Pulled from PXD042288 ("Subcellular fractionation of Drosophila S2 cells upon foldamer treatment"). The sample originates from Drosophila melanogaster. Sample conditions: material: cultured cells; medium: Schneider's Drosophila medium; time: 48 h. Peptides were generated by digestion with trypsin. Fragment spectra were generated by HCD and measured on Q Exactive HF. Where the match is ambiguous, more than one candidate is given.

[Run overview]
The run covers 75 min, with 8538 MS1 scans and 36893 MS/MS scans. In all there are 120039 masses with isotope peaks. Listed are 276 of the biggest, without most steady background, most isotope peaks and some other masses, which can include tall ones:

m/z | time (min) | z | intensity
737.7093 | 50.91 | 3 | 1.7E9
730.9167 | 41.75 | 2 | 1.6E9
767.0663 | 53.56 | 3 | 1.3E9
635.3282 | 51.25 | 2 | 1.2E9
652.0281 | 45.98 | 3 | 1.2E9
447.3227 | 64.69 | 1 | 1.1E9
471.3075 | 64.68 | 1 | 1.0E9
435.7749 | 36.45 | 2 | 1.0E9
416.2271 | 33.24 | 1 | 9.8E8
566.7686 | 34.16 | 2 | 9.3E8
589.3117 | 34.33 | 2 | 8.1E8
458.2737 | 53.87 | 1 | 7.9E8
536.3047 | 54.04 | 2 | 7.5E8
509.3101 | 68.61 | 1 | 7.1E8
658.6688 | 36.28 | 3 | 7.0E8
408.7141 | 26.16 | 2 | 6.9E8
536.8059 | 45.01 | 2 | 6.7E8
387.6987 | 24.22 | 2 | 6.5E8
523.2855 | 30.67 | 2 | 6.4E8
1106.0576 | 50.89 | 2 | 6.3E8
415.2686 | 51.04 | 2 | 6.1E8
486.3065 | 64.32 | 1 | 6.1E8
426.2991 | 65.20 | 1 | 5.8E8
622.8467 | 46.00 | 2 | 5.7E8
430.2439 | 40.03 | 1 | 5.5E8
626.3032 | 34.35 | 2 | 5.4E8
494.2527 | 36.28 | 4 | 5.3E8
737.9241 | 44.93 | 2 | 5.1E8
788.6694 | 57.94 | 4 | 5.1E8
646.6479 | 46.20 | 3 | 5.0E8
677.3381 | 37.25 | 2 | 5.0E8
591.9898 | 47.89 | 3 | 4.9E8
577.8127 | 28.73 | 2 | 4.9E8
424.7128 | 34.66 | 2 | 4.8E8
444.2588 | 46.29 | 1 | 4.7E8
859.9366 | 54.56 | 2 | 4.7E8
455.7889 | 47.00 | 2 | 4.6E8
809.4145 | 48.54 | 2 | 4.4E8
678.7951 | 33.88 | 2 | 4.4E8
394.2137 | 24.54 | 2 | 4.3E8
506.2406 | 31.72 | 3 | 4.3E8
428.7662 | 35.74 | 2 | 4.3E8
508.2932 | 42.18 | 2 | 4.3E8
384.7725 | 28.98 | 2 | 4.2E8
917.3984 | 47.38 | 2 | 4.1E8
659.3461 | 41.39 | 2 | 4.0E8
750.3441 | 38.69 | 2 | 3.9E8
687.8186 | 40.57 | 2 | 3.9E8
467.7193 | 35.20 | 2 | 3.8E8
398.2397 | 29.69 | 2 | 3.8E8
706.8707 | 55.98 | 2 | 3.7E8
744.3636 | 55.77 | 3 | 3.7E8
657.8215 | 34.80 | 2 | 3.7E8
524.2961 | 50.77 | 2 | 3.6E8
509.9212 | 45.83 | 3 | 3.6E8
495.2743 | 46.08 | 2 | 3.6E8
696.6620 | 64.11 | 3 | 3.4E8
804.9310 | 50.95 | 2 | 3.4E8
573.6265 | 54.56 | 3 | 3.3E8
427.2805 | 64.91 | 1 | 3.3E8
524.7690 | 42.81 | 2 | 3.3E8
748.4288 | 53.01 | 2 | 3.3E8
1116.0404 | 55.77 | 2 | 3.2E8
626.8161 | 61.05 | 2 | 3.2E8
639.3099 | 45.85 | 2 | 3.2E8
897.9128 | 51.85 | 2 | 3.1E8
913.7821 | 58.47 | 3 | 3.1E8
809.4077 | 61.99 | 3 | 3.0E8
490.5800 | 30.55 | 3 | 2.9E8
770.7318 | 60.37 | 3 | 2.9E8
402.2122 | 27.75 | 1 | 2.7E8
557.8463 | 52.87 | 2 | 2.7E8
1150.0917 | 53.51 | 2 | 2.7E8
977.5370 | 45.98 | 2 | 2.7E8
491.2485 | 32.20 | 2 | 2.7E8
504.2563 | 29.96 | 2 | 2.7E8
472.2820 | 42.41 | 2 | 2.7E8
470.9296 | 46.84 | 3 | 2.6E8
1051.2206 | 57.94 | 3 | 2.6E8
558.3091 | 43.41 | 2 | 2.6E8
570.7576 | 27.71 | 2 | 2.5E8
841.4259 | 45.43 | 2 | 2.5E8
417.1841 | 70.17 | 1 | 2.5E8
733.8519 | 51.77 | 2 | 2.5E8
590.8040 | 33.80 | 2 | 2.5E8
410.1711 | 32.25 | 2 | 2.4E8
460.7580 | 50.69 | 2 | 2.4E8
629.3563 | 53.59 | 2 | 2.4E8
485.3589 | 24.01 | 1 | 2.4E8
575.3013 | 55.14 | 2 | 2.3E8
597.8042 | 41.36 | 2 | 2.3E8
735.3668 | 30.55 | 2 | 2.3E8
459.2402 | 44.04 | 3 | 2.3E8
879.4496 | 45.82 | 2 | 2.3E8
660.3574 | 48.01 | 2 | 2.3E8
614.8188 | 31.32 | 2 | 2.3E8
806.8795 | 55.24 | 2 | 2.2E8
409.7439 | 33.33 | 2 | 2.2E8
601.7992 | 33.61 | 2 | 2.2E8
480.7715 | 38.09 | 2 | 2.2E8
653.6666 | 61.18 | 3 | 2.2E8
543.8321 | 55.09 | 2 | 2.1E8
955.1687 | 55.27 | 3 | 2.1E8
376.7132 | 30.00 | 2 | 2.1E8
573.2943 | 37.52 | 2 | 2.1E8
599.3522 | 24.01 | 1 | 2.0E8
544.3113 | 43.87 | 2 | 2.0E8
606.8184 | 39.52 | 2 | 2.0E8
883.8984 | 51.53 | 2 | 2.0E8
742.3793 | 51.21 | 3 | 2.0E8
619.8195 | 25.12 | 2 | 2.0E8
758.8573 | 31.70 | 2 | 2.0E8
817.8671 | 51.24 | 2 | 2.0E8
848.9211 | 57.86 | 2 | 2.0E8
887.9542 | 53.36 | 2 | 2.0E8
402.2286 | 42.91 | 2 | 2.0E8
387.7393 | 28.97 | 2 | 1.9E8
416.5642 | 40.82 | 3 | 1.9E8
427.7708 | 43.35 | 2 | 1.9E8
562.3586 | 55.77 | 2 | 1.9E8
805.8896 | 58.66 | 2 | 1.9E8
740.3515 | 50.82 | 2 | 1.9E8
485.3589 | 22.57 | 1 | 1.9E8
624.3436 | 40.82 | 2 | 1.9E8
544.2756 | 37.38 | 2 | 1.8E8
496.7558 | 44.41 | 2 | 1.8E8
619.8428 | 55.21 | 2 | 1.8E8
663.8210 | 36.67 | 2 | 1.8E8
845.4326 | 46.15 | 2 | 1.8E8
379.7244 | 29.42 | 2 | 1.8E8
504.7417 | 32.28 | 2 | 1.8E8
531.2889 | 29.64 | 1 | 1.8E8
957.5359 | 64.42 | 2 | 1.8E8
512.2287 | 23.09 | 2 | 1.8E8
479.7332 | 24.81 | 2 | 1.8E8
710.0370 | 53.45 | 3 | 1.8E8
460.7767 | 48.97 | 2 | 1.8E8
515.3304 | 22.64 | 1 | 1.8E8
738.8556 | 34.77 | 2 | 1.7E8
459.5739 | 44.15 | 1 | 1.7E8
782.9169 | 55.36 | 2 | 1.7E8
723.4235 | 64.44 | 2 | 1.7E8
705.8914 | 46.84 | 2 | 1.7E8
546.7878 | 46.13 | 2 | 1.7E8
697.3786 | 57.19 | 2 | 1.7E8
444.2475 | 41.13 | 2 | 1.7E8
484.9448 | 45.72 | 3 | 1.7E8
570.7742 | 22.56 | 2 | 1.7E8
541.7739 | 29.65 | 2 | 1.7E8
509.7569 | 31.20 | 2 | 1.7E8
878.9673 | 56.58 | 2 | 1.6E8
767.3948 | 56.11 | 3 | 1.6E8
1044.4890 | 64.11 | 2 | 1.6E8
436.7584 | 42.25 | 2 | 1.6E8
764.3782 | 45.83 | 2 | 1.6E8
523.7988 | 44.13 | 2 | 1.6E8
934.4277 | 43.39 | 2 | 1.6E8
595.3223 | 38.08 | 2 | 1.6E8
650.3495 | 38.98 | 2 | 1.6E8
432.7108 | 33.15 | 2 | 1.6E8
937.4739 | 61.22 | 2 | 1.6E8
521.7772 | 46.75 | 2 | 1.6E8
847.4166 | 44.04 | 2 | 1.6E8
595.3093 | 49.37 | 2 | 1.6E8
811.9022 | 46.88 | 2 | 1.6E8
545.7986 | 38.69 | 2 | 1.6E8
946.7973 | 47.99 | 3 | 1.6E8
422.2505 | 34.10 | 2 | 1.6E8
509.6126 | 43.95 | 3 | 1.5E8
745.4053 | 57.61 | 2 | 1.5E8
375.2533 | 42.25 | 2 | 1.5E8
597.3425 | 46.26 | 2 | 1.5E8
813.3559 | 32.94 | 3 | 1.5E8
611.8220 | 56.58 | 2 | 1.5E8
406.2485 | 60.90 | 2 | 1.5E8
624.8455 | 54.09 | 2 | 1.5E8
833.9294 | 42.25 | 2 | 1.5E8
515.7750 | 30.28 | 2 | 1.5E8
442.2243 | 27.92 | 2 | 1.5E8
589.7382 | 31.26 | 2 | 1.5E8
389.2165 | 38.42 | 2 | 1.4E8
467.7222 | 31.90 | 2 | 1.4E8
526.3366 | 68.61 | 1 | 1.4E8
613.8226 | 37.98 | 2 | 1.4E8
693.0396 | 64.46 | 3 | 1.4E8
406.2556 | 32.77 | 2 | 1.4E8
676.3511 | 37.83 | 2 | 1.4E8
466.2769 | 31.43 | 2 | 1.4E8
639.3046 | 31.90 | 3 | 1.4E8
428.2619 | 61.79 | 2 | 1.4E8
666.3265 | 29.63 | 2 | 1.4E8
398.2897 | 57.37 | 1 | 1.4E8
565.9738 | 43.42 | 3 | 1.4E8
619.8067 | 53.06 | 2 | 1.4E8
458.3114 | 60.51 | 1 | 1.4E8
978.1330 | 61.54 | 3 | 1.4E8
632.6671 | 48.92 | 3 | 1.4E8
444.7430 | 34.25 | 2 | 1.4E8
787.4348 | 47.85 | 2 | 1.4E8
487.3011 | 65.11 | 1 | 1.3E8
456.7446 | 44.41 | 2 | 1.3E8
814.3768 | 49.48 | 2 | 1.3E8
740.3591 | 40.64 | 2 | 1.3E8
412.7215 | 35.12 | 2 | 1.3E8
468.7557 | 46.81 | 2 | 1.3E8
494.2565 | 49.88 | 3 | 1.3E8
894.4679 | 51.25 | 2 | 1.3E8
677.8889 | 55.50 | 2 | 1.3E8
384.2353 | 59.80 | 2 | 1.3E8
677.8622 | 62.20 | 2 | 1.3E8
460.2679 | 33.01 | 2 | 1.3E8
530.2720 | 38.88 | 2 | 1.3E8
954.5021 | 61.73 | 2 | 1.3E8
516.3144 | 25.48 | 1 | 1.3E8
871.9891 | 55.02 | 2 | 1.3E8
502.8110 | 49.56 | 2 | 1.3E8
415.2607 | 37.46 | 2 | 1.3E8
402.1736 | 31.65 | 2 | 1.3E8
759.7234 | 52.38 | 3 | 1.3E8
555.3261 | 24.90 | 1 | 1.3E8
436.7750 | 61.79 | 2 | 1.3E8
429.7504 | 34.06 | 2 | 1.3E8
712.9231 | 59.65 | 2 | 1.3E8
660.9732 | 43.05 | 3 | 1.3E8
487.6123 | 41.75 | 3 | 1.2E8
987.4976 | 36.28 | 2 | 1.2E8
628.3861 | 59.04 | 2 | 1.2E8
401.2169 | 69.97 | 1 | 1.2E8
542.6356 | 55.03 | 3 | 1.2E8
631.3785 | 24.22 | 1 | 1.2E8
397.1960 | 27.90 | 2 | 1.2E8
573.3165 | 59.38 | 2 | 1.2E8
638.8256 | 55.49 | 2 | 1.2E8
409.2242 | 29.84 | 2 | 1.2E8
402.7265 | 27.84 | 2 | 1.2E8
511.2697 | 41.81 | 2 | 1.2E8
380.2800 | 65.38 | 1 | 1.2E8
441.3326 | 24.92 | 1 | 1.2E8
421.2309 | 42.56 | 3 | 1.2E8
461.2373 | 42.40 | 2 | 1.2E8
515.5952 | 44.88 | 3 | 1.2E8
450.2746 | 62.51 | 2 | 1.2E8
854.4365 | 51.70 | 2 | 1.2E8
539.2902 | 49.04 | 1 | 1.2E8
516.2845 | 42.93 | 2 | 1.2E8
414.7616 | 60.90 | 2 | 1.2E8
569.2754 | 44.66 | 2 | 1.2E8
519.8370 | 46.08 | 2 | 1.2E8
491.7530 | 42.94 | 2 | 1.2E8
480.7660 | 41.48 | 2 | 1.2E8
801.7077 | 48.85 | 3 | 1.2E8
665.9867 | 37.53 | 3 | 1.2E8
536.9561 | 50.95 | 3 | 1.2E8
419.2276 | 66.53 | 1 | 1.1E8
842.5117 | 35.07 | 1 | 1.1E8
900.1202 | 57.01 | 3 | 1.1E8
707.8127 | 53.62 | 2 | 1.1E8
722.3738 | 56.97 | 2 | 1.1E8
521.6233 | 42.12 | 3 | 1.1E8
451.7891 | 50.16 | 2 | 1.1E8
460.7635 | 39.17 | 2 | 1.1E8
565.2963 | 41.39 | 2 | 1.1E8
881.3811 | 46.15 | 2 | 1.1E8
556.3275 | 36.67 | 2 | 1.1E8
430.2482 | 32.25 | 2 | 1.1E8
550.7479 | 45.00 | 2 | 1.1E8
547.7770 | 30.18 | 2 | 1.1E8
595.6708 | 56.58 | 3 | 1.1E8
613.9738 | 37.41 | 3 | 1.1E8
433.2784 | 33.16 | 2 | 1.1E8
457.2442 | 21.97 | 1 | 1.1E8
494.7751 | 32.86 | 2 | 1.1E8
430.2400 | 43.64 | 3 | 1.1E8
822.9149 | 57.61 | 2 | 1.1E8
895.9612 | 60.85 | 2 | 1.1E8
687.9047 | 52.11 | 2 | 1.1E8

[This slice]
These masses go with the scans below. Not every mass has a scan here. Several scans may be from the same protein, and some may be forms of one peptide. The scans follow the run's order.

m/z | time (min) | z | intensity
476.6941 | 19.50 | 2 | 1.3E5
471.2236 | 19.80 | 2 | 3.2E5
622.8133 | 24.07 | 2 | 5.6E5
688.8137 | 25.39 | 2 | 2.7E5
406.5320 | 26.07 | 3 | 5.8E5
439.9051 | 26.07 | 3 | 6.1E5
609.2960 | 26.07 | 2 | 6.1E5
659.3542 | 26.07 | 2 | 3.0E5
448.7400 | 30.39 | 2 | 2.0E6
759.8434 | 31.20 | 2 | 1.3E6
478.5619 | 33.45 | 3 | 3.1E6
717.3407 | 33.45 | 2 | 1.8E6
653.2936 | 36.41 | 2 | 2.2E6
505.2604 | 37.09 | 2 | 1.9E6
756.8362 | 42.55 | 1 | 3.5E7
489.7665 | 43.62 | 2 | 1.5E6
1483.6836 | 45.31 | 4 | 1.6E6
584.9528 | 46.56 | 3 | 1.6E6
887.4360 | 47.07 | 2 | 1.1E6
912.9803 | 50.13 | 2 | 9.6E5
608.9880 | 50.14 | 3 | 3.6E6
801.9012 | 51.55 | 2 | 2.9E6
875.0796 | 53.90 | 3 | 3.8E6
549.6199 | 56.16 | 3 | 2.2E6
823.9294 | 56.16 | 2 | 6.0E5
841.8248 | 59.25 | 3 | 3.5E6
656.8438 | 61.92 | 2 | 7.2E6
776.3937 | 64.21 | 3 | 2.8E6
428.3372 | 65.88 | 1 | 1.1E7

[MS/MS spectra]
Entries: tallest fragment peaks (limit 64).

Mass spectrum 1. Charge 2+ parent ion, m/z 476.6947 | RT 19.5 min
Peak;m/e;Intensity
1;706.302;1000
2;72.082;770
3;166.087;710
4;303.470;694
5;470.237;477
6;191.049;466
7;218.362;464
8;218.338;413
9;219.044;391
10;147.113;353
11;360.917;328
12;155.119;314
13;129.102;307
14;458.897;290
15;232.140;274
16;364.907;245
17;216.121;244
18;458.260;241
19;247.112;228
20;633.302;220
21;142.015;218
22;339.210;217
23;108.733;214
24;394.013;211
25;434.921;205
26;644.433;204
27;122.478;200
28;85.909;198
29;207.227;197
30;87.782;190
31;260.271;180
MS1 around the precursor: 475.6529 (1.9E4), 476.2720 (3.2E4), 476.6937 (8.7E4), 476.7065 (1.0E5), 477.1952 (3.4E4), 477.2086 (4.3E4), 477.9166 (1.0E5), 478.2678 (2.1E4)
What each peak is: {"129.102": "y1-H2O", "147.113": "y1", "191.049": "a2", "219.044": "b2", "470.237": "y4", "633.302": "y5"}
Ranking:
1) GC[+58.0055]TYGEHK - 80%
Source protein: Cysteine and histidine-rich domain-containing protein morgana (mora, Q9VCC0), if the peptide is right

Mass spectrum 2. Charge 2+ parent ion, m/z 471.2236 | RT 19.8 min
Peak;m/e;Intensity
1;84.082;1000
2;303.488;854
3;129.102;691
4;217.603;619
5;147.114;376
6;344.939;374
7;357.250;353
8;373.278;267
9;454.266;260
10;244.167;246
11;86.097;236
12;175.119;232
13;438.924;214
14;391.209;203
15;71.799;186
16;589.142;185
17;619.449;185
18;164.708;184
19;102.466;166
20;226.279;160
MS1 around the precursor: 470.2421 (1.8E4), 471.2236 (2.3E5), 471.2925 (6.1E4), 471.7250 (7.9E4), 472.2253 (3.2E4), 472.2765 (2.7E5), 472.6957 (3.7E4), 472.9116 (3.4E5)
What each peak is: none made
Ranking: unassigned

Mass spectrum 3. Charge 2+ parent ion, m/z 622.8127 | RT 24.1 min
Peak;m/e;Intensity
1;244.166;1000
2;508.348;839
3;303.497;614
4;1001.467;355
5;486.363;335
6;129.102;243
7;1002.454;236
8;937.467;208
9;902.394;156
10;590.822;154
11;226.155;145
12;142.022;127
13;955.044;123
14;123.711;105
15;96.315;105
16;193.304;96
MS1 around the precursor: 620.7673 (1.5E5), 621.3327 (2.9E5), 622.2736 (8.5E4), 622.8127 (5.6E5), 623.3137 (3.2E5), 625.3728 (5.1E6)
What each peak is: {"129.102": "y1-H2O", "226.155": "y2-H2O", "244.166": "y2", "902.394": "b8", "937.467": "b9-CH4SO", "1001.467": "b9"}
Ranking:
1) KEEEM[Oxidation]PAAVPK - 60%
Source protein: RNA-binding protein 4F (Rnp4F, Q9W4D2), if the peptide is right

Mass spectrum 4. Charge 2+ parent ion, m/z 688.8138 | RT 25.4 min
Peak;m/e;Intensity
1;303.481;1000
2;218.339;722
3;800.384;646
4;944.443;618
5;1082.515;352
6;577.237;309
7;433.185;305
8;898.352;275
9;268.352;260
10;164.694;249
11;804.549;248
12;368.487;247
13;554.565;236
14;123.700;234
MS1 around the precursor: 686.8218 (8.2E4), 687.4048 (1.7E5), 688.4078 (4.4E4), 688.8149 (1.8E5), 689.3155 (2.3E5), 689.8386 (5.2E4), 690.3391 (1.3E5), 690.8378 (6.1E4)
What each peak is: {"433.185": "b4", "577.237": "b6", "800.384": "y8", "944.443": "y10"}
Ranking:
1) [Gln->pyro-Glu]-QSPHGSPAAGAEER - 60%
Source protein: Extracellular superoxide dismutase [Cu-Zn] (CCS-RA, C6TP82), if the peptide is right

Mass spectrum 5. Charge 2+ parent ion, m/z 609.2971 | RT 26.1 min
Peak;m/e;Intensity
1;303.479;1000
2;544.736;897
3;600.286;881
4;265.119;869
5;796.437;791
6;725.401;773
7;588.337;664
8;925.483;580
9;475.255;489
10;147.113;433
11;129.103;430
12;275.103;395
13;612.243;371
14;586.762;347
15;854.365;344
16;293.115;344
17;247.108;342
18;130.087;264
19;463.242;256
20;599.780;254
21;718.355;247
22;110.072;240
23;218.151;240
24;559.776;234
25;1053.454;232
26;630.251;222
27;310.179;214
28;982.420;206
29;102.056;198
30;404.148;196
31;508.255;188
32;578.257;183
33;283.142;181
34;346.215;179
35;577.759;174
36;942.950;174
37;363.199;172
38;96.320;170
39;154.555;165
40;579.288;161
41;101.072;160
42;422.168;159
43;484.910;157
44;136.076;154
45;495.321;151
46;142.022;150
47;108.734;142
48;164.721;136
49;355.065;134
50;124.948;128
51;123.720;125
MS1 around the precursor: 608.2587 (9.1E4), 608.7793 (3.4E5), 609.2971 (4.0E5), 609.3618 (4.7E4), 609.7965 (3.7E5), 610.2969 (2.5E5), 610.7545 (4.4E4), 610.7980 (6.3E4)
What each peak is: {"101.072": "Imm-Q", "102.056": "a1", "110.072": "Imm-H", "129.103": "y1-H2O", "130.087": "y1-NH3", "136.076": "Imm-Y", "147.113": "y1", "218.151": "y2", "265.119": "a2", "275.103": "b2-H2O", "293.115": "b2", "346.215": "y3", "363.199": "y6 2+", "404.148": "b3-H2O", "463.242": "y8 2+", "475.255": "y4", "508.255": "HIEQ internal", "588.337": "y5", "600.286": "prec-H2O 2+", "612.243": "b5-H2O", "630.251": "b5", "725.401": "y6", "796.437": "y7", "854.365": "b7-H2O", "925.483": "y8", "982.420": "b8-H2O", "1053.454": "b9-H2O"}
Ranking:
1) EYEAHIEQAK - 90%
Source protein: ATPase family AAA domain-containing protein 3A homolog (bor, Q9VEX6)

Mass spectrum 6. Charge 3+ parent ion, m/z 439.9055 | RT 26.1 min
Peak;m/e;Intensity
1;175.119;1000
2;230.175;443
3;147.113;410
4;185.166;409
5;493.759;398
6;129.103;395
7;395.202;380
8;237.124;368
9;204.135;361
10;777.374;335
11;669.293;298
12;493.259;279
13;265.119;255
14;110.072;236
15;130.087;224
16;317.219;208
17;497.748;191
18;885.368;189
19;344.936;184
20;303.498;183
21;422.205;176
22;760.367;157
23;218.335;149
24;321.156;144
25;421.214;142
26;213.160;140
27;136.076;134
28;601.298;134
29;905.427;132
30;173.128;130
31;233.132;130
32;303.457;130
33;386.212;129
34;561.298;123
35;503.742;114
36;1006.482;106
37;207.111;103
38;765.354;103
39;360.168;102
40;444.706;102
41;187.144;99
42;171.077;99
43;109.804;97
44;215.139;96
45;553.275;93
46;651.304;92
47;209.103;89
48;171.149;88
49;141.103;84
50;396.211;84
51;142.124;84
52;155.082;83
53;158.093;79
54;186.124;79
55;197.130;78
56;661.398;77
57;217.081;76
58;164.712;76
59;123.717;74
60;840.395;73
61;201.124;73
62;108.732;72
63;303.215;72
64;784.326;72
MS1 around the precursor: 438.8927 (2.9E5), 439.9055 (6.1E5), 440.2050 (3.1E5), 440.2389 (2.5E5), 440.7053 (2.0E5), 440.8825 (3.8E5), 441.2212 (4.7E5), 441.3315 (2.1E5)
What each peak is: {"129.103": "y1-H2O", "130.087": "y1-NH3", "147.113": "y1", "185.166": "a2", "213.160": "b2", "303.215": "y2", "444.706": "y7-NH3 2+", "503.742": "y8 2+", "553.275": "y9 2+", "561.298": "y4", "777.374": "y6", "905.427": "y7", "1006.482": "y8"}
Ranking:
1) LVVTQTDEERK - 99%
Source protein: RNA-binding protein 4F (Rnp4F, Q9W4D2)

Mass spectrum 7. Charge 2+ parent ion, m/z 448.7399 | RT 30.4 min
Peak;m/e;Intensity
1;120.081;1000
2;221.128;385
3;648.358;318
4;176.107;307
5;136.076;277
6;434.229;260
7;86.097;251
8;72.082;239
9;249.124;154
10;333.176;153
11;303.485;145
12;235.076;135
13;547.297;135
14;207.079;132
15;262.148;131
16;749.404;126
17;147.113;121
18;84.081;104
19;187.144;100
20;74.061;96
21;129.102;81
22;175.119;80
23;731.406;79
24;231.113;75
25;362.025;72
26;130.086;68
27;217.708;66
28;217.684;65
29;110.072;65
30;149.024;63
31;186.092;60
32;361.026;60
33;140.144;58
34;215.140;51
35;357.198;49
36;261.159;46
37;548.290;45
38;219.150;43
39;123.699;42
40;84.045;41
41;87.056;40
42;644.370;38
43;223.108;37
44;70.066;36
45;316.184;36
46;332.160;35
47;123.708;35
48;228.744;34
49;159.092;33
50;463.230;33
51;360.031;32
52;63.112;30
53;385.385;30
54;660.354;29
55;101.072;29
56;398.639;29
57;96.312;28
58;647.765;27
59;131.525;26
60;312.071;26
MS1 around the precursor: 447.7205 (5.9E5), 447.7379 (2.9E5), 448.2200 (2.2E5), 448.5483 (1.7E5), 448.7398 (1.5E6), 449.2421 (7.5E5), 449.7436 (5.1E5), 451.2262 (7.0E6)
What each peak is: {"74.061": "Imm-T", "84.081": "Imm-K-NH3", "86.097": "Imm-L/I", "120.081": "Imm-F", "129.102": "y1-H2O", "130.086": "y1-NH3", "147.113": "y1", "187.144": "TI-CO internal", "215.140": "TI internal", "221.128": "a2", "231.113": "b2-H2O", "249.124": "b2", "332.160": "b3-H2O", "333.176": "y3", "434.229": "y4", "648.358": "y6", "749.404": "y7"}
Ranking:
1) FTTITADK - 99%
Source protein: Extracellular superoxide dismutase [Cu-Zn] (CCS-RA, C6TP82)

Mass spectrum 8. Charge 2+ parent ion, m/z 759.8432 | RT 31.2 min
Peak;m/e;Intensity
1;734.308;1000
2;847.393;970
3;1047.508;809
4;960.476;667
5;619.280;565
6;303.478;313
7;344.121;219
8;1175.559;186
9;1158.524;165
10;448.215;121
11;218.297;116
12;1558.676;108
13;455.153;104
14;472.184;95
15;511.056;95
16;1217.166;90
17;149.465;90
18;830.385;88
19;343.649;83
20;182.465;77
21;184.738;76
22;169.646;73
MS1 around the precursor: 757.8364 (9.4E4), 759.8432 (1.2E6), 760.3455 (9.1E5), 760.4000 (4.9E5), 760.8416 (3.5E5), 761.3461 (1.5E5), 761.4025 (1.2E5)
What each peak is: {"344.121": "b4", "448.215": "y4", "455.153": "b5-NH3", "472.184": "b5", "619.280": "y6", "734.308": "y7", "847.393": "y8", "960.476": "y9", "1047.508": "y10", "1175.559": "y11"}
Ranking:
1) GGNDQSLIDGNSGER - 99%
Source protein: Extracellular superoxide dismutase [Cu-Zn] (CCS-RA, C6TP82)

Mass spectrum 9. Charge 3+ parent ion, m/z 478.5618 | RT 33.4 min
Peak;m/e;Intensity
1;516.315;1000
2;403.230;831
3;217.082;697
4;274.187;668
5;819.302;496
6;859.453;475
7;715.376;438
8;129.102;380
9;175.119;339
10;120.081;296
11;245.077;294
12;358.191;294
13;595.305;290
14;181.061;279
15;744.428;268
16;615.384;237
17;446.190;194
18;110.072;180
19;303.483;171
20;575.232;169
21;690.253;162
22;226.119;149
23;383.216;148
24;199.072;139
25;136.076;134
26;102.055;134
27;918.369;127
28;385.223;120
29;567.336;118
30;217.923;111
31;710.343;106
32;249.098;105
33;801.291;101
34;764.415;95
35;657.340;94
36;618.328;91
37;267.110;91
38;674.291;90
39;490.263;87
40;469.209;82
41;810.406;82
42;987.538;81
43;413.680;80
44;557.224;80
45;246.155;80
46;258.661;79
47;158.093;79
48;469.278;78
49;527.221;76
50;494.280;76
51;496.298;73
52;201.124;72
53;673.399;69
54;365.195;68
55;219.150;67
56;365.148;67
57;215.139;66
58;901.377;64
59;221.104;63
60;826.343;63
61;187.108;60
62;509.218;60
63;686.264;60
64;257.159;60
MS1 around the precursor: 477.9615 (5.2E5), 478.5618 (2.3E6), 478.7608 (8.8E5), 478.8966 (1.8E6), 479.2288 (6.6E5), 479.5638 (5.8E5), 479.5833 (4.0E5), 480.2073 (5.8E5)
What each peak is: {"102.055": "Imm-E", "158.093": "y1-NH3", "175.119": "y1", "217.082": "a2", "245.077": "b2", "257.159": "y2-NH3", "258.661": "y4 2+", "274.187": "y2", "385.223": "y3-H2O", "403.230": "y3", "446.190": "SDKD internal", "494.280": "y8 2+", "516.315": "y4", "557.224": "b5-H2O", "575.232": "b5", "595.305": "y10 2+", "615.384": "y5", "690.253": "b6", "744.428": "y6", "801.291": "b7-H2O", "819.302": "b7", "859.453": "y7", "918.369": "b8", "987.538": "y8"}
Ranking:
1) DESDKDEVIEVR - 99%
Source protein: Cysteine and histidine-rich domain-containing protein morgana (mora, Q9VCC0)

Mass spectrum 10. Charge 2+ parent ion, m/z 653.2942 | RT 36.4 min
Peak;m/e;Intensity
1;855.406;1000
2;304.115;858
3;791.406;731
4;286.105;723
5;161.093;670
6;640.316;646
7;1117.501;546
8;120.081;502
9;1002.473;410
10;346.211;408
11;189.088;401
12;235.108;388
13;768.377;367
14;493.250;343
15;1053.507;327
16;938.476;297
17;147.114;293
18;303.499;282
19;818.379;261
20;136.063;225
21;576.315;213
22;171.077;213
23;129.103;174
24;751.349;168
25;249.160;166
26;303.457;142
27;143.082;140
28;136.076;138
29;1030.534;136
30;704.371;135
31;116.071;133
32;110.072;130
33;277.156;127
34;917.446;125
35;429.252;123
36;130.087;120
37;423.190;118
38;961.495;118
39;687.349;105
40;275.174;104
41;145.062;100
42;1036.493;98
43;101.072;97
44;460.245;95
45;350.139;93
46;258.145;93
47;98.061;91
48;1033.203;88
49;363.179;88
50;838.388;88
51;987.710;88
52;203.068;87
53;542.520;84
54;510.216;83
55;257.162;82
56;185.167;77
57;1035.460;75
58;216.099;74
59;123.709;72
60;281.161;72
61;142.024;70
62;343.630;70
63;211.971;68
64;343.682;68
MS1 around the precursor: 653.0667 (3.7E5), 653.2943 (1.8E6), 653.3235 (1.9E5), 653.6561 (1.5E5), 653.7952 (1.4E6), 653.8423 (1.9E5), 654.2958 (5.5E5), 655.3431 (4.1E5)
What each peak is: {"101.072": "Imm-Q", "120.081": "Imm-F", "129.103": "y1-H2O", "130.087": "y1-NH3", "147.114": "y1", "161.093": "a2", "171.077": "b2-H2O", "189.088": "b2", "203.068": "SD internal", "216.099": "SQ internal", "235.108": "FS internal", "257.162": "y2-H2O", "258.145": "y2-NH3", "275.174": "y2", "286.105": "b3-H2O", "304.115": "b3", "346.211": "y3", "350.139": "SDF internal", "429.252": "y4-CH4SO", "493.250": "y4", "576.315": "y5-CH4SO", "640.316": "y5", "751.349": "y6-NH3", "768.377": "y6", "791.406": "y7-CH4SO", "838.388": "y7-NH3", "855.406": "y7", "938.476": "y8-CH4SO", "1002.473": "y8", "1053.507": "y9-CH4SO", "1117.501": "y9"}
Ranking:
1) TSDFSQFM[Oxidation]AQK - 99%
Source protein: Cysteine and histidine-rich domain-containing protein morgana (mora, Q9VCC0)

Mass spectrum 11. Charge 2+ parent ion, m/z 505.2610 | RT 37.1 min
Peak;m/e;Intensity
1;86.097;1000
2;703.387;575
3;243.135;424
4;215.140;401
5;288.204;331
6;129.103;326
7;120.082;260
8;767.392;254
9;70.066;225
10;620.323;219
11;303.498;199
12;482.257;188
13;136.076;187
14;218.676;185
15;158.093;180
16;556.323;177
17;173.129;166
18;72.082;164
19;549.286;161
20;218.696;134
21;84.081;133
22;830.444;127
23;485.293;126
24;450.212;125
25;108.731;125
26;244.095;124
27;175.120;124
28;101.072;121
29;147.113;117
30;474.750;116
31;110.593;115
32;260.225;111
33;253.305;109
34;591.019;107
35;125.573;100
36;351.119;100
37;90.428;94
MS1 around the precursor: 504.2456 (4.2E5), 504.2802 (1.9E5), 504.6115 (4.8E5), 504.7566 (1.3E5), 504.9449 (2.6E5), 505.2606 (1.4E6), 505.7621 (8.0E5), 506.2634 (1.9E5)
What each peak is: {"72.082": "Imm-V", "86.097": "Imm-L/I", "101.072": "Imm-Q", "120.082": "Imm-F", "158.093": "y1-NH3", "175.120": "y1", "215.140": "a2", "243.135": "b2", "450.212": "y3", "549.286": "y4", "556.323": "y5-CH4SO", "620.323": "y5", "767.392": "y6"}
Ranking:
1) IEFAVQM[Oxidation]R - 99%
Source protein: Extracellular superoxide dismutase [Cu-Zn] (CCS-RA, C6TP82)

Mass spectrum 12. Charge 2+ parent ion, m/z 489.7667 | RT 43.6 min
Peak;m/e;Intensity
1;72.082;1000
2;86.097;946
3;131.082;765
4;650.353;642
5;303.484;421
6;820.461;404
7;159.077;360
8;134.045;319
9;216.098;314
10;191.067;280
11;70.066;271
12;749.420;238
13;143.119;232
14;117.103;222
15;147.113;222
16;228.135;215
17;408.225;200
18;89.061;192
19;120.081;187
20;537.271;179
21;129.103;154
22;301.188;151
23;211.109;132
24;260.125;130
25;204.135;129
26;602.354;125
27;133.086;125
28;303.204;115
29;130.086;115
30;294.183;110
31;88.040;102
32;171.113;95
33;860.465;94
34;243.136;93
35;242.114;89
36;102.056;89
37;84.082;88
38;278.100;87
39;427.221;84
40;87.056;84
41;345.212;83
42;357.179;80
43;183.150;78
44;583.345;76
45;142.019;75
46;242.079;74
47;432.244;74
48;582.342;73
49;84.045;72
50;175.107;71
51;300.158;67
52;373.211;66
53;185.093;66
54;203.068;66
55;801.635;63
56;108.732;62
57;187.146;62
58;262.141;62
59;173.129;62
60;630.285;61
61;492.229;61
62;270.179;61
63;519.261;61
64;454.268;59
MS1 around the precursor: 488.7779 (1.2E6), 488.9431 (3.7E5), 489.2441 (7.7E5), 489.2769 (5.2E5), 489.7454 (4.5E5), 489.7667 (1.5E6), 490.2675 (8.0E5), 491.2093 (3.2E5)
What each peak is: {"84.045": "Imm-E-H2O", "84.082": "Imm-K-NH3", "86.097": "Imm-L/I", "87.056": "Imm-N", "102.056": "Imm-E", "120.081": "Imm-F", "129.103": "y1-H2O", "130.086": "y1-NH3", "131.082": "a2", "147.113": "y1", "159.077": "b2", "216.098": "b3", "294.183": "y2", "357.179": "LEN internal", "408.225": "y3", "519.261": "y4-H2O", "537.271": "y4", "650.353": "y5", "820.461": "y7"}
Ranking:
1) SAGILENFK - 99%
Source protein: Extracellular superoxide dismutase [Cu-Zn] (CCS-RA, C6TP82)

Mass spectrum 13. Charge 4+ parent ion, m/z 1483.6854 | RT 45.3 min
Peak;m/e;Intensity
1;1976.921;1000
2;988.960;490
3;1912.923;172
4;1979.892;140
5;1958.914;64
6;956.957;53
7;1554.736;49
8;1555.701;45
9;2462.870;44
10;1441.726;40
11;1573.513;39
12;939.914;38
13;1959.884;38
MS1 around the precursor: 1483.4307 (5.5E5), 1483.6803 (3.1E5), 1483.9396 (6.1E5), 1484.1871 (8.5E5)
What each peak is: none made
Ranking: unidentified

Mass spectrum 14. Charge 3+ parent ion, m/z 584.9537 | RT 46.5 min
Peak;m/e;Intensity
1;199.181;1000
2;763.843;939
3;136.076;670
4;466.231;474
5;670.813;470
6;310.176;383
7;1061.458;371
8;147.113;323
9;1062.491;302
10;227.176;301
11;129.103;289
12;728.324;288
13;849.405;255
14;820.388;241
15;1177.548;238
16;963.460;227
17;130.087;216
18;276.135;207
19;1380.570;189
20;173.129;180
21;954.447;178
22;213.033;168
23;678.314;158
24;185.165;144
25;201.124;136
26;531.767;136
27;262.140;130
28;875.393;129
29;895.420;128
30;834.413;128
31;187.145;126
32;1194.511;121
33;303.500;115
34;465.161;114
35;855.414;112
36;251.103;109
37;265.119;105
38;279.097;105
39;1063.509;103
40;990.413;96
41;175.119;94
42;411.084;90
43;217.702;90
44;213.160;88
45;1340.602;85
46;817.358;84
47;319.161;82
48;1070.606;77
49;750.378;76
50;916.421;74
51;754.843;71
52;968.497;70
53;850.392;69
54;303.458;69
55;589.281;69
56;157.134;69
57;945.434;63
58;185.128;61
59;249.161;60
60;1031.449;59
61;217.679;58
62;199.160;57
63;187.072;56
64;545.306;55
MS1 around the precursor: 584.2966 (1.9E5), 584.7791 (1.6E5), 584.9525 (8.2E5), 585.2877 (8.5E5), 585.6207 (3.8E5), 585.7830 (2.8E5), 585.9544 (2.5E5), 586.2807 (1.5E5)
What each peak is: {"129.103": "y1-H2O", "130.087": "y1-NH3", "136.076": "Imm-Y", "147.113": "y1", "157.134": "LA-CO internal", "185.128": "LA internal", "187.072": "AD internal", "199.181": "a2", "227.176": "b2", "251.103": "DY-CO internal", "262.140": "y2", "279.097": "DY internal", "319.161": "y3", "465.161": "ADYD internal", "466.231": "y4", "531.767": "y9 2+", "589.281": "y10 2+", "670.813": "y11 2+", "678.314": "y6", "728.324": "y12 2+", "754.843": "y13-H2O 2+", "763.843": "y13 2+", "820.388": "y14 2+", "834.413": "y7", "945.434": "y8-H2O", "963.460": "y8", "1177.548": "y10", "1340.602": "y11"}
Ranking:
1) LLADYDVERPDFGDK - 99%
Source protein: RNA-binding protein 4F (Rnp4F, Q9W4D2)

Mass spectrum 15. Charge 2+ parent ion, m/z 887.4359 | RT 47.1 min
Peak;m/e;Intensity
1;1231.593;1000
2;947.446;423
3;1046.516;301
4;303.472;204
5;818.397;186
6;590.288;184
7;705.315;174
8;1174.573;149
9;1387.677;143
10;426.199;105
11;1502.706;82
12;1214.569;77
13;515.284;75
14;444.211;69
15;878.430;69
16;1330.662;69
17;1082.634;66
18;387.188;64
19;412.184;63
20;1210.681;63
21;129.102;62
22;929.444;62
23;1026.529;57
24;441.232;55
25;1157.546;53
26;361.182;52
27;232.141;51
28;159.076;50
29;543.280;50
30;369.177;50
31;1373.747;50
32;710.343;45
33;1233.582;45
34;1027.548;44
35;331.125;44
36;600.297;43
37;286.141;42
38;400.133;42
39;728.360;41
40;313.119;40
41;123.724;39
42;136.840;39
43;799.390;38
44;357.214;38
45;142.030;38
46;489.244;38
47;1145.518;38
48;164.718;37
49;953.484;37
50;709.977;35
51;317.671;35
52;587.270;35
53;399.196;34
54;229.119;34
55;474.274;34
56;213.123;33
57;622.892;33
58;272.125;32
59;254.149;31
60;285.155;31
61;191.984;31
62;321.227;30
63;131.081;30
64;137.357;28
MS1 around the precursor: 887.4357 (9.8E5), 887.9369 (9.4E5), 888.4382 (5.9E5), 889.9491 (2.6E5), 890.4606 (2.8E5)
What each peak is: {"131.081": "a2", "159.076": "b2", "229.119": "LD internal", "232.141": "y2", "254.149": "b3-H2O", "272.125": "DGV internal", "285.155": "VGQ internal", "286.141": "LDG internal", "361.182": "y3", "369.177": "b4-H2O", "387.188": "b4", "426.199": "b5-H2O", "444.211": "b5", "489.244": "y4", "515.284": "a6", "543.280": "b6", "590.288": "y5", "600.297": "b7", "705.315": "y6", "710.343": "b8-H2O", "728.360": "b8", "799.390": "y15-H2O 2+", "818.397": "y7", "878.430": "prec-H2O 2+", "929.444": "y8-H2O", "947.446": "y8", "1046.516": "y9", "1157.546": "y10-NH3", "1174.573": "y10", "1214.569": "y11-NH3", "1231.593": "y11", "1330.662": "y12", "1387.677": "y13", "1502.706": "y14"}
Ranking:
1) SALDGVGQVEIDTQEGR - 99%
Source protein: Extracellular superoxide dismutase [Cu-Zn] (CCS-RA, C6TP82)

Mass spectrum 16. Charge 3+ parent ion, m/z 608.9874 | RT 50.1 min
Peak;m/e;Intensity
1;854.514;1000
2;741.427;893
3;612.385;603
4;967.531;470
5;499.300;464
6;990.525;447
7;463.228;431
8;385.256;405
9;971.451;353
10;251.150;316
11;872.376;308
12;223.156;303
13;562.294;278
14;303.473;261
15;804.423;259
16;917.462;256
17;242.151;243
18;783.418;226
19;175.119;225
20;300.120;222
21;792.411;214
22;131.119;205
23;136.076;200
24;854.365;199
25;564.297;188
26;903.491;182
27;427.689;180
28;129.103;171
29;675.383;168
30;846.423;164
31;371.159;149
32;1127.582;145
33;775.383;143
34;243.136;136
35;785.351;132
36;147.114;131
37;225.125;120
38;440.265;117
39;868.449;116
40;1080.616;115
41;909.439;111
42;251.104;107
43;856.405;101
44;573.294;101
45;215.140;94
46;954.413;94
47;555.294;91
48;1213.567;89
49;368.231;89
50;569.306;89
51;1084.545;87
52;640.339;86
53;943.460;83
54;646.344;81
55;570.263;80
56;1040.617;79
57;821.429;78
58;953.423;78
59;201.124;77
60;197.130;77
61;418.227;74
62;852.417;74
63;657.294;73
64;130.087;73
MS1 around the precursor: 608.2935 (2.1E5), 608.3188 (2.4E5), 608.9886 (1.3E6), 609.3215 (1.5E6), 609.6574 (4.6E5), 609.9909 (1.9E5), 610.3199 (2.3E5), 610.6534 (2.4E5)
What each peak is: {"136.076": "Imm-Y", "175.119": "y1", "215.140": "IE-CO internal", "225.125": "IE-H2O internal", "243.136": "IE internal", "251.104": "YS internal", "368.231": "y3-NH3", "385.256": "y3", "427.689": "b7-H2O 2+", "499.300": "y4", "570.263": "b4", "612.385": "y5", "657.294": "b5", "741.427": "y6", "785.351": "b6", "854.365": "b7-H2O", "854.514": "y7", "872.376": "b7", "943.460": "a8", "953.423": "b8-H2O", "954.413": "b8-NH3", "971.451": "b8", "1040.617": "y9", "1084.545": "b9", "1213.567": "b10"}
Ranking:
1) KYDYSQSVIELNPIR - 99%
Source protein: Cysteine and histidine-rich domain-containing protein morgana (mora, Q9VCC0)
Probably co-isolated: LQLDDIHSVEIVGGSSR, charge 3, m/z 608.99; its peaks: b2 242.151, y5 463.228, y6 562.294, y7 675.383, y8 804.423, y9 903.491, y10 990.525, y11 1127.582

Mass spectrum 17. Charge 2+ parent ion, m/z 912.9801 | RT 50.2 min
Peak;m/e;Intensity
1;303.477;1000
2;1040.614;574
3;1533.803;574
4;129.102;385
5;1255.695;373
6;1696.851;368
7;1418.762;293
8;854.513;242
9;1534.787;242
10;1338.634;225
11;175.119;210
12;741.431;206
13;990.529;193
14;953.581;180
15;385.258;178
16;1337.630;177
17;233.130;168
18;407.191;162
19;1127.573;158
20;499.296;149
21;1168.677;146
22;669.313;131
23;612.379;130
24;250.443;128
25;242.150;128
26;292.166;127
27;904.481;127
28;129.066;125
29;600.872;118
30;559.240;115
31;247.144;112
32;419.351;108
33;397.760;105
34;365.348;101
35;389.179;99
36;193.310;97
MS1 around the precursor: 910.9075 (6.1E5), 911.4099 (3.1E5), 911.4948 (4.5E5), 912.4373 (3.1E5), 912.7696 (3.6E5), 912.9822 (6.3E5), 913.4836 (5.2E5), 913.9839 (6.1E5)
The same neutral mass as scan 16, at another charge and at about the same time. The peaks in common include scan 16's y1, y3, y4, y5, y6, y7 and y9.
What each peak is: {"175.119": "y1", "292.166": "b2", "385.258": "y3", "389.179": "b3-H2O", "407.191": "b3", "499.296": "y4", "612.379": "y5", "741.431": "y6", "854.513": "y7", "904.481": "prec-NH3 2+", "953.581": "y8", "1040.614": "y9", "1168.677": "y10", "1255.695": "y11", "1418.762": "y12", "1533.803": "y13", "1696.851": "y14"}
Ranking:
1) KYDYSQSVIELNPIR - 99%
Source protein: Cysteine and histidine-rich domain-containing protein morgana (mora, Q9VCC0)

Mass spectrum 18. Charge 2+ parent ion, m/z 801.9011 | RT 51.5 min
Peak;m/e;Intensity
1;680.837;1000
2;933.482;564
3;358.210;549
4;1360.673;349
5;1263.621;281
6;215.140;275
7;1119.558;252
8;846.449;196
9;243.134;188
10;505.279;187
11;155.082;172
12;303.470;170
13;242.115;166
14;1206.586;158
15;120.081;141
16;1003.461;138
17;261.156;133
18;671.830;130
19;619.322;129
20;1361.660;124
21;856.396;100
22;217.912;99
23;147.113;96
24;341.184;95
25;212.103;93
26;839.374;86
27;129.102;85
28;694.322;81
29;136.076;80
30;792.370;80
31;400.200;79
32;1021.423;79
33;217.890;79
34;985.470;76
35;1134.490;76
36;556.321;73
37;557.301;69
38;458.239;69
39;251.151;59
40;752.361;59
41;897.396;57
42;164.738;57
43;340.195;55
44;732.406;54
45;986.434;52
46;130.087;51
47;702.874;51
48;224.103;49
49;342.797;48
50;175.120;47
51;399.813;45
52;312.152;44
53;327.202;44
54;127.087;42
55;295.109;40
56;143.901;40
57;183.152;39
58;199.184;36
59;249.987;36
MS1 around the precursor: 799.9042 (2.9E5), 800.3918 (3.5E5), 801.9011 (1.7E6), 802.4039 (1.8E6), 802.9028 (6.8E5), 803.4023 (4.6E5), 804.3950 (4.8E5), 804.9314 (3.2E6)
What each peak is: {"120.081": "Imm-F", "127.087": "PG-CO internal", "129.102": "y1-H2O", "130.087": "y1-NH3", "147.113": "y1", "155.082": "PG internal", "212.103": "PN internal", "215.140": "a2", "224.103": "PGS-H2O internal", "242.115": "PGS internal", "243.134": "b2", "261.156": "y2", "341.184": "y3-NH3", "358.210": "y3", "458.239": "y8-H2O 2+", "505.279": "y4", "619.322": "y5", "671.830": "y12-H2O 2+", "680.837": "y12 2+", "732.406": "y6", "846.449": "y7", "933.482": "y8", "1119.558": "y9", "1206.586": "y10", "1263.621": "y11", "1360.673": "y12"}
Ranking:
1) LEPGSWSNLNFPNK - 99%
Source protein: Cysteine and histidine-rich domain-containing protein morgana (mora, Q9VCC0)

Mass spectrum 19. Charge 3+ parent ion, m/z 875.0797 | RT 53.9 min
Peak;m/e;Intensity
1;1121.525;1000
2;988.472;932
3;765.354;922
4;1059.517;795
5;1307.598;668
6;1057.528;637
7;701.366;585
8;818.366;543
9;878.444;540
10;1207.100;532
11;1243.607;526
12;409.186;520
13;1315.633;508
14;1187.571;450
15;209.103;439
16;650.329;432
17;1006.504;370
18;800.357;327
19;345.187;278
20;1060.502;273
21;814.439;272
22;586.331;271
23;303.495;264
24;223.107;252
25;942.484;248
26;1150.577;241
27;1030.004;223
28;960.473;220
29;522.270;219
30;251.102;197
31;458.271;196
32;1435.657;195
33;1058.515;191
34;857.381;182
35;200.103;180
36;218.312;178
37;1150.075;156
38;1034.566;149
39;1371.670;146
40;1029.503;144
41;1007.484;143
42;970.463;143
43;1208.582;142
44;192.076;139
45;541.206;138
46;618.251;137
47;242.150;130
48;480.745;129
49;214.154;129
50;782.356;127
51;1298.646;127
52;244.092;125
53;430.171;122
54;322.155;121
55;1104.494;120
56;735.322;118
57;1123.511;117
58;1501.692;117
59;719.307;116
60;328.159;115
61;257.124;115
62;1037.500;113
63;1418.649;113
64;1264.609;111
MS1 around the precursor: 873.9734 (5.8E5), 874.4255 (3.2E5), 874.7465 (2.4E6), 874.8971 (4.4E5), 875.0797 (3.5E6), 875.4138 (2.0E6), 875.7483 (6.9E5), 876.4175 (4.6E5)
What each peak is: none made
Ranking: unknown

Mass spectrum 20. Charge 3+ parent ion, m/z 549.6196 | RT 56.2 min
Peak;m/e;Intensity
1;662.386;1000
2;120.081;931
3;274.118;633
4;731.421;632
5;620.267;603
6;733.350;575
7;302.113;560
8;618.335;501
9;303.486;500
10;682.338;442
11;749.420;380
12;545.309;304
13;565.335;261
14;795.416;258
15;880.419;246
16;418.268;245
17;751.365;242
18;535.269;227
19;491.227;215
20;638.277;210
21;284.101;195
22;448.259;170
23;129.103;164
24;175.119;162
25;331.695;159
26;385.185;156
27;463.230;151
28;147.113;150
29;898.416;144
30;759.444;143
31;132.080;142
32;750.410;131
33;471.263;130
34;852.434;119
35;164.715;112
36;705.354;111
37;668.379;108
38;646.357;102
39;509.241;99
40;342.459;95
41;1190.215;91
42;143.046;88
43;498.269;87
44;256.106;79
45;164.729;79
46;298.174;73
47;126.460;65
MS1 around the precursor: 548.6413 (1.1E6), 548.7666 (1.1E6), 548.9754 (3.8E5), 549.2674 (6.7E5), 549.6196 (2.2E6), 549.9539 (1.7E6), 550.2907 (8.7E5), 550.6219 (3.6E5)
What each peak is: {"120.081": "Imm-F", "129.103": "y1-H2O", "147.113": "y1", "331.695": "y6 2+", "418.268": "y4", "491.227": "b4-H2O", "509.241": "b4", "565.335": "y5", "620.267": "b5-H2O", "638.277": "b5", "662.386": "y6", "731.421": "y7-H2O", "733.350": "b6-H2O", "749.420": "y7", "750.410": "y13-H2O 2+", "751.365": "b6", "880.419": "b7-H2O", "898.416": "b7"}
Ranking:
1) EELHELFSPFGTIK - 99%
Source protein: RNA-binding protein 4F (Rnp4F, Q9W4D2)

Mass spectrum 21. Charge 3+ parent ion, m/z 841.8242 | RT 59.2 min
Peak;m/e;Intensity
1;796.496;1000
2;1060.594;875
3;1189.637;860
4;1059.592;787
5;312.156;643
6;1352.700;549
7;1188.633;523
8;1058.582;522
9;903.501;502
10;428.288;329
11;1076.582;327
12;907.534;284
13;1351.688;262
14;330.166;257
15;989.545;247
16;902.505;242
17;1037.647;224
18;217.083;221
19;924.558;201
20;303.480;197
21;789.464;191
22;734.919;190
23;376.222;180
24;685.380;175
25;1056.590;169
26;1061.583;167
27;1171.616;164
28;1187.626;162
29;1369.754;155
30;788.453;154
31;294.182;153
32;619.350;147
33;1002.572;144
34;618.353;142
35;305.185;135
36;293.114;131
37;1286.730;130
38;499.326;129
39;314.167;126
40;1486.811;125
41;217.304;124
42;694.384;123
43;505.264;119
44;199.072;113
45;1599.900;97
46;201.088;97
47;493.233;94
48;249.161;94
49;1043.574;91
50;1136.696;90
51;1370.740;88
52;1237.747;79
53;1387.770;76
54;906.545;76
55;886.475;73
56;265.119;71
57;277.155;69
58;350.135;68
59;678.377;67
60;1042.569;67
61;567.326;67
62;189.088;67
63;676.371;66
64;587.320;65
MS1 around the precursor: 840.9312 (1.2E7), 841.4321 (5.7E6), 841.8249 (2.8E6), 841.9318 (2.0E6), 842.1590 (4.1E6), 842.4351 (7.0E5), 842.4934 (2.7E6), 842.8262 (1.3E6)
What each peak is: {"201.088": "b2", "314.167": "b3", "428.288": "y4", "499.326": "y5", "567.326": "b5", "587.320": "b11 2+", "685.380": "b13-H2O 2+", "694.384": "b13 2+", "734.919": "b14-H2O 2+", "796.496": "y8", "906.545": "y9-H2O", "907.534": "y9-NH3", "924.558": "y9", "989.545": "b9", "1037.647": "y10", "1058.582": "b10-H2O", "1076.582": "b10", "1136.696": "y11", "1237.747": "y12", "1286.730": "b12", "1369.754": "b13-H2O", "1370.740": "b13-NH3", "1387.770": "b13", "1486.811": "b14", "1599.900": "b15"}
Ranking:
1) EALPRPPIDSPLTVIQPTVAPALK - 99%
Source protein: Cysteine and histidine-rich domain-containing protein morgana (mora, Q9VCC0)
Probably co-isolated: DTLYEGVNGLLEASAK, charge 2, m/z 840.43; its peaks: b2 217.083, y3 305.185, b3 330.166, y4 376.222, b4 493.233, y5 505.264, y6 618.353, y8 788.453, y12 1187.626

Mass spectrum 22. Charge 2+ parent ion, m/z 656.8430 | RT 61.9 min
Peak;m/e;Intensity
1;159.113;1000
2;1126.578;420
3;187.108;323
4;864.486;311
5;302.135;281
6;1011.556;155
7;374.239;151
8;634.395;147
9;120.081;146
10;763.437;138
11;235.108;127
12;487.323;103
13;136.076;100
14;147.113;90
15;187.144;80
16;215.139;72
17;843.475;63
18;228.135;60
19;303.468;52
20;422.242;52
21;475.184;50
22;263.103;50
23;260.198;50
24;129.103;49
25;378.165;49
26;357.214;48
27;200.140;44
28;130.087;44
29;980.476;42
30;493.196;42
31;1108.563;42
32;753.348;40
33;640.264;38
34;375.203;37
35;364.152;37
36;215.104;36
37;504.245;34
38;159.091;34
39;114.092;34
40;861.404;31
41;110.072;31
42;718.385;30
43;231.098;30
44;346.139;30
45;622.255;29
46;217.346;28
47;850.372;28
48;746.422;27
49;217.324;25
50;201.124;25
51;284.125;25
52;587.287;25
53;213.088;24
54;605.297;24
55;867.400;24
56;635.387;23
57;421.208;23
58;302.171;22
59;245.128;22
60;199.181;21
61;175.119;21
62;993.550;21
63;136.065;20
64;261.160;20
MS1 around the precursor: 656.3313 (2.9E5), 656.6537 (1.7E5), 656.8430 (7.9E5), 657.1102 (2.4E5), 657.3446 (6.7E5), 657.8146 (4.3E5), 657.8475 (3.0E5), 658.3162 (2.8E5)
What each peak is: {"120.081": "Imm-F", "129.103": "y1-H2O", "130.087": "y1-NH3", "147.113": "y1", "159.113": "a2", "187.108": "b2", "200.140": "LN-CO internal", "213.088": "TE-H2O internal", "215.104": "VD internal", "228.135": "LN internal", "231.098": "TE internal", "235.108": "DF-CO internal", "260.198": "y2", "261.160": "FL internal", "263.103": "DF internal", "284.125": "b3-H2O", "302.135": "b3", "346.139": "DFT-H2O internal", "357.214": "y3-NH3", "364.152": "DFT internal", "374.239": "y3", "375.203": "FLN internal", "378.165": "FTE internal", "487.323": "y4", "493.196": "DFTE internal", "504.245": "EFLN internal", "634.395": "y5", "763.437": "y6", "864.486": "y7", "993.550": "y8-H2O", "1011.556": "y8", "1108.563": "y9-H2O", "1126.578": "y9"}
Ranking:
1) SVDFTEFLNIK - 99%
Source protein: Cysteine and histidine-rich domain-containing protein morgana (mora, Q9VCC0)

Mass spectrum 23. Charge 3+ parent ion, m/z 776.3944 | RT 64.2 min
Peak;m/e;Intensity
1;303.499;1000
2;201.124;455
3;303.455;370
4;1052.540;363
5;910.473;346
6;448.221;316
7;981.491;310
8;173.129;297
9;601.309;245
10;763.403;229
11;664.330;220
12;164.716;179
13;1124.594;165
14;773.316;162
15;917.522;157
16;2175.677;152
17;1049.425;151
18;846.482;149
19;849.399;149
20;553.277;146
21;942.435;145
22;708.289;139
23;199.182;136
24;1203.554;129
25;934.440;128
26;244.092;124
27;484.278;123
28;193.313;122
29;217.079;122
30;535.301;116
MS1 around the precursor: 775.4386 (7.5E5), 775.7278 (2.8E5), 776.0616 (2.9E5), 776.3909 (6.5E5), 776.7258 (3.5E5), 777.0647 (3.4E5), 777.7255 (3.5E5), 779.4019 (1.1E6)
What each peak is: {"173.129": "a2", "201.124": "b2", "484.278": "b5-H2O", "535.301": "y4", "664.330": "y5", "763.403": "y6", "910.473": "y7", "981.491": "y8", "1052.540": "y9", "1203.554": "b11"}
Ranking:
1) SLISTITDENEAAAFVEM[Oxidation]LQK selected as M+1 - 90%
Source protein: RNA-binding protein 4F (Rnp4F, Q9W4D2)

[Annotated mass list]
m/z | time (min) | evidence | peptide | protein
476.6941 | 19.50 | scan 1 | GC[+58.0055]TYGEHK (uncertain) | mora, if the peptide is right
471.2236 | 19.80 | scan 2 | unknown | -
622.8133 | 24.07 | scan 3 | KEEEM[Oxidation]PAAVPK (uncertain) | Rnp4F, if the peptide is right
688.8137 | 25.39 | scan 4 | [Gln->pyro-Glu]-QSPHGSPAAGAEER (uncertain) | CCS-RA, if the peptide is right
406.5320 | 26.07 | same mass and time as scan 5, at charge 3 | EYEAHIEQAK | bor
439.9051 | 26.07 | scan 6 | LVVTQTDEERK | Rnp4F
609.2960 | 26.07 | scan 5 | EYEAHIEQAK | bor
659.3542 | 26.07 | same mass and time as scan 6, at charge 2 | LVVTQTDEERK | Rnp4F
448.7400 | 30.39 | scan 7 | FTTITADK | CCS-RA
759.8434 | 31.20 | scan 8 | GGNDQSLIDGNSGER | CCS-RA
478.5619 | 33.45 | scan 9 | DESDKDEVIEVR | mora
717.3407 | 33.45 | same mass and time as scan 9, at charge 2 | DESDKDEVIEVR | mora
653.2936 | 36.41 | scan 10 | TSDFSQFM[Oxidation]AQK | mora
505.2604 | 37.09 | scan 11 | IEFAVQM[Oxidation]R | CCS-RA
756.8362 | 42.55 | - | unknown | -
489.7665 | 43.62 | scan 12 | SAGILENFK | CCS-RA
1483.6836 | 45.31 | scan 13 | unknown | -
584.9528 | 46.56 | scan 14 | LLADYDVERPDFGDK | Rnp4F
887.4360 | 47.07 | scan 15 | SALDGVGQVEIDTQEGR | CCS-RA
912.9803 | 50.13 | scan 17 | KYDYSQSVIELNPIR | mora
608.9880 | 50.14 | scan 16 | KYDYSQSVIELNPIR | mora
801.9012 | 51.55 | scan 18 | LEPGSWSNLNFPNK | mora
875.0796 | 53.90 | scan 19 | unknown | -
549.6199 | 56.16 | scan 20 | EELHELFSPFGTIK | Rnp4F
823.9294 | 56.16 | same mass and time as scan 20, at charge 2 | EELHELFSPFGTIK | Rnp4F
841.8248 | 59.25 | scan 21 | EALPRPPIDSPLTVIQPTVAPALK | mora
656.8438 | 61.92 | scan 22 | SVDFTEFLNIK | mora
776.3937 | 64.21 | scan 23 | SLISTITDENEAAAFVEM[Oxidation]LQK selected as M+1 | Rnp4F
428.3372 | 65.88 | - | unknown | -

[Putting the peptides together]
- Scans 6, 14, 20 and 23: 4 peptides of RNA-binding protein 4F (Rnp4F, Q9W4D2). These scans cover residues 210-220, 261-275, 278-298 and 738-751 of its 941 residues. Scan 3 may belong here too.
- Scans 7, 8, 11, 12 and 15: 5 peptides of Extracellular superoxide dismutase [Cu-Zn] (CCS-RA, C6TP82). These scans cover residues 18-25, 37-53, 108-115, 218-232 and 241-249 of its 276 residues. Scan 4 may belong here too.
- Scans 9, 10, 16, 17, 18, 21 and 22: 6 peptides of Cysteine and histidine-rich domain-containing protein morgana (mora, Q9VCC0). These scans cover residues 46-56, 77-88, 93-116, 182-192, 232-246 and 292-305 of its 354 residues. Scan 1 may belong here too.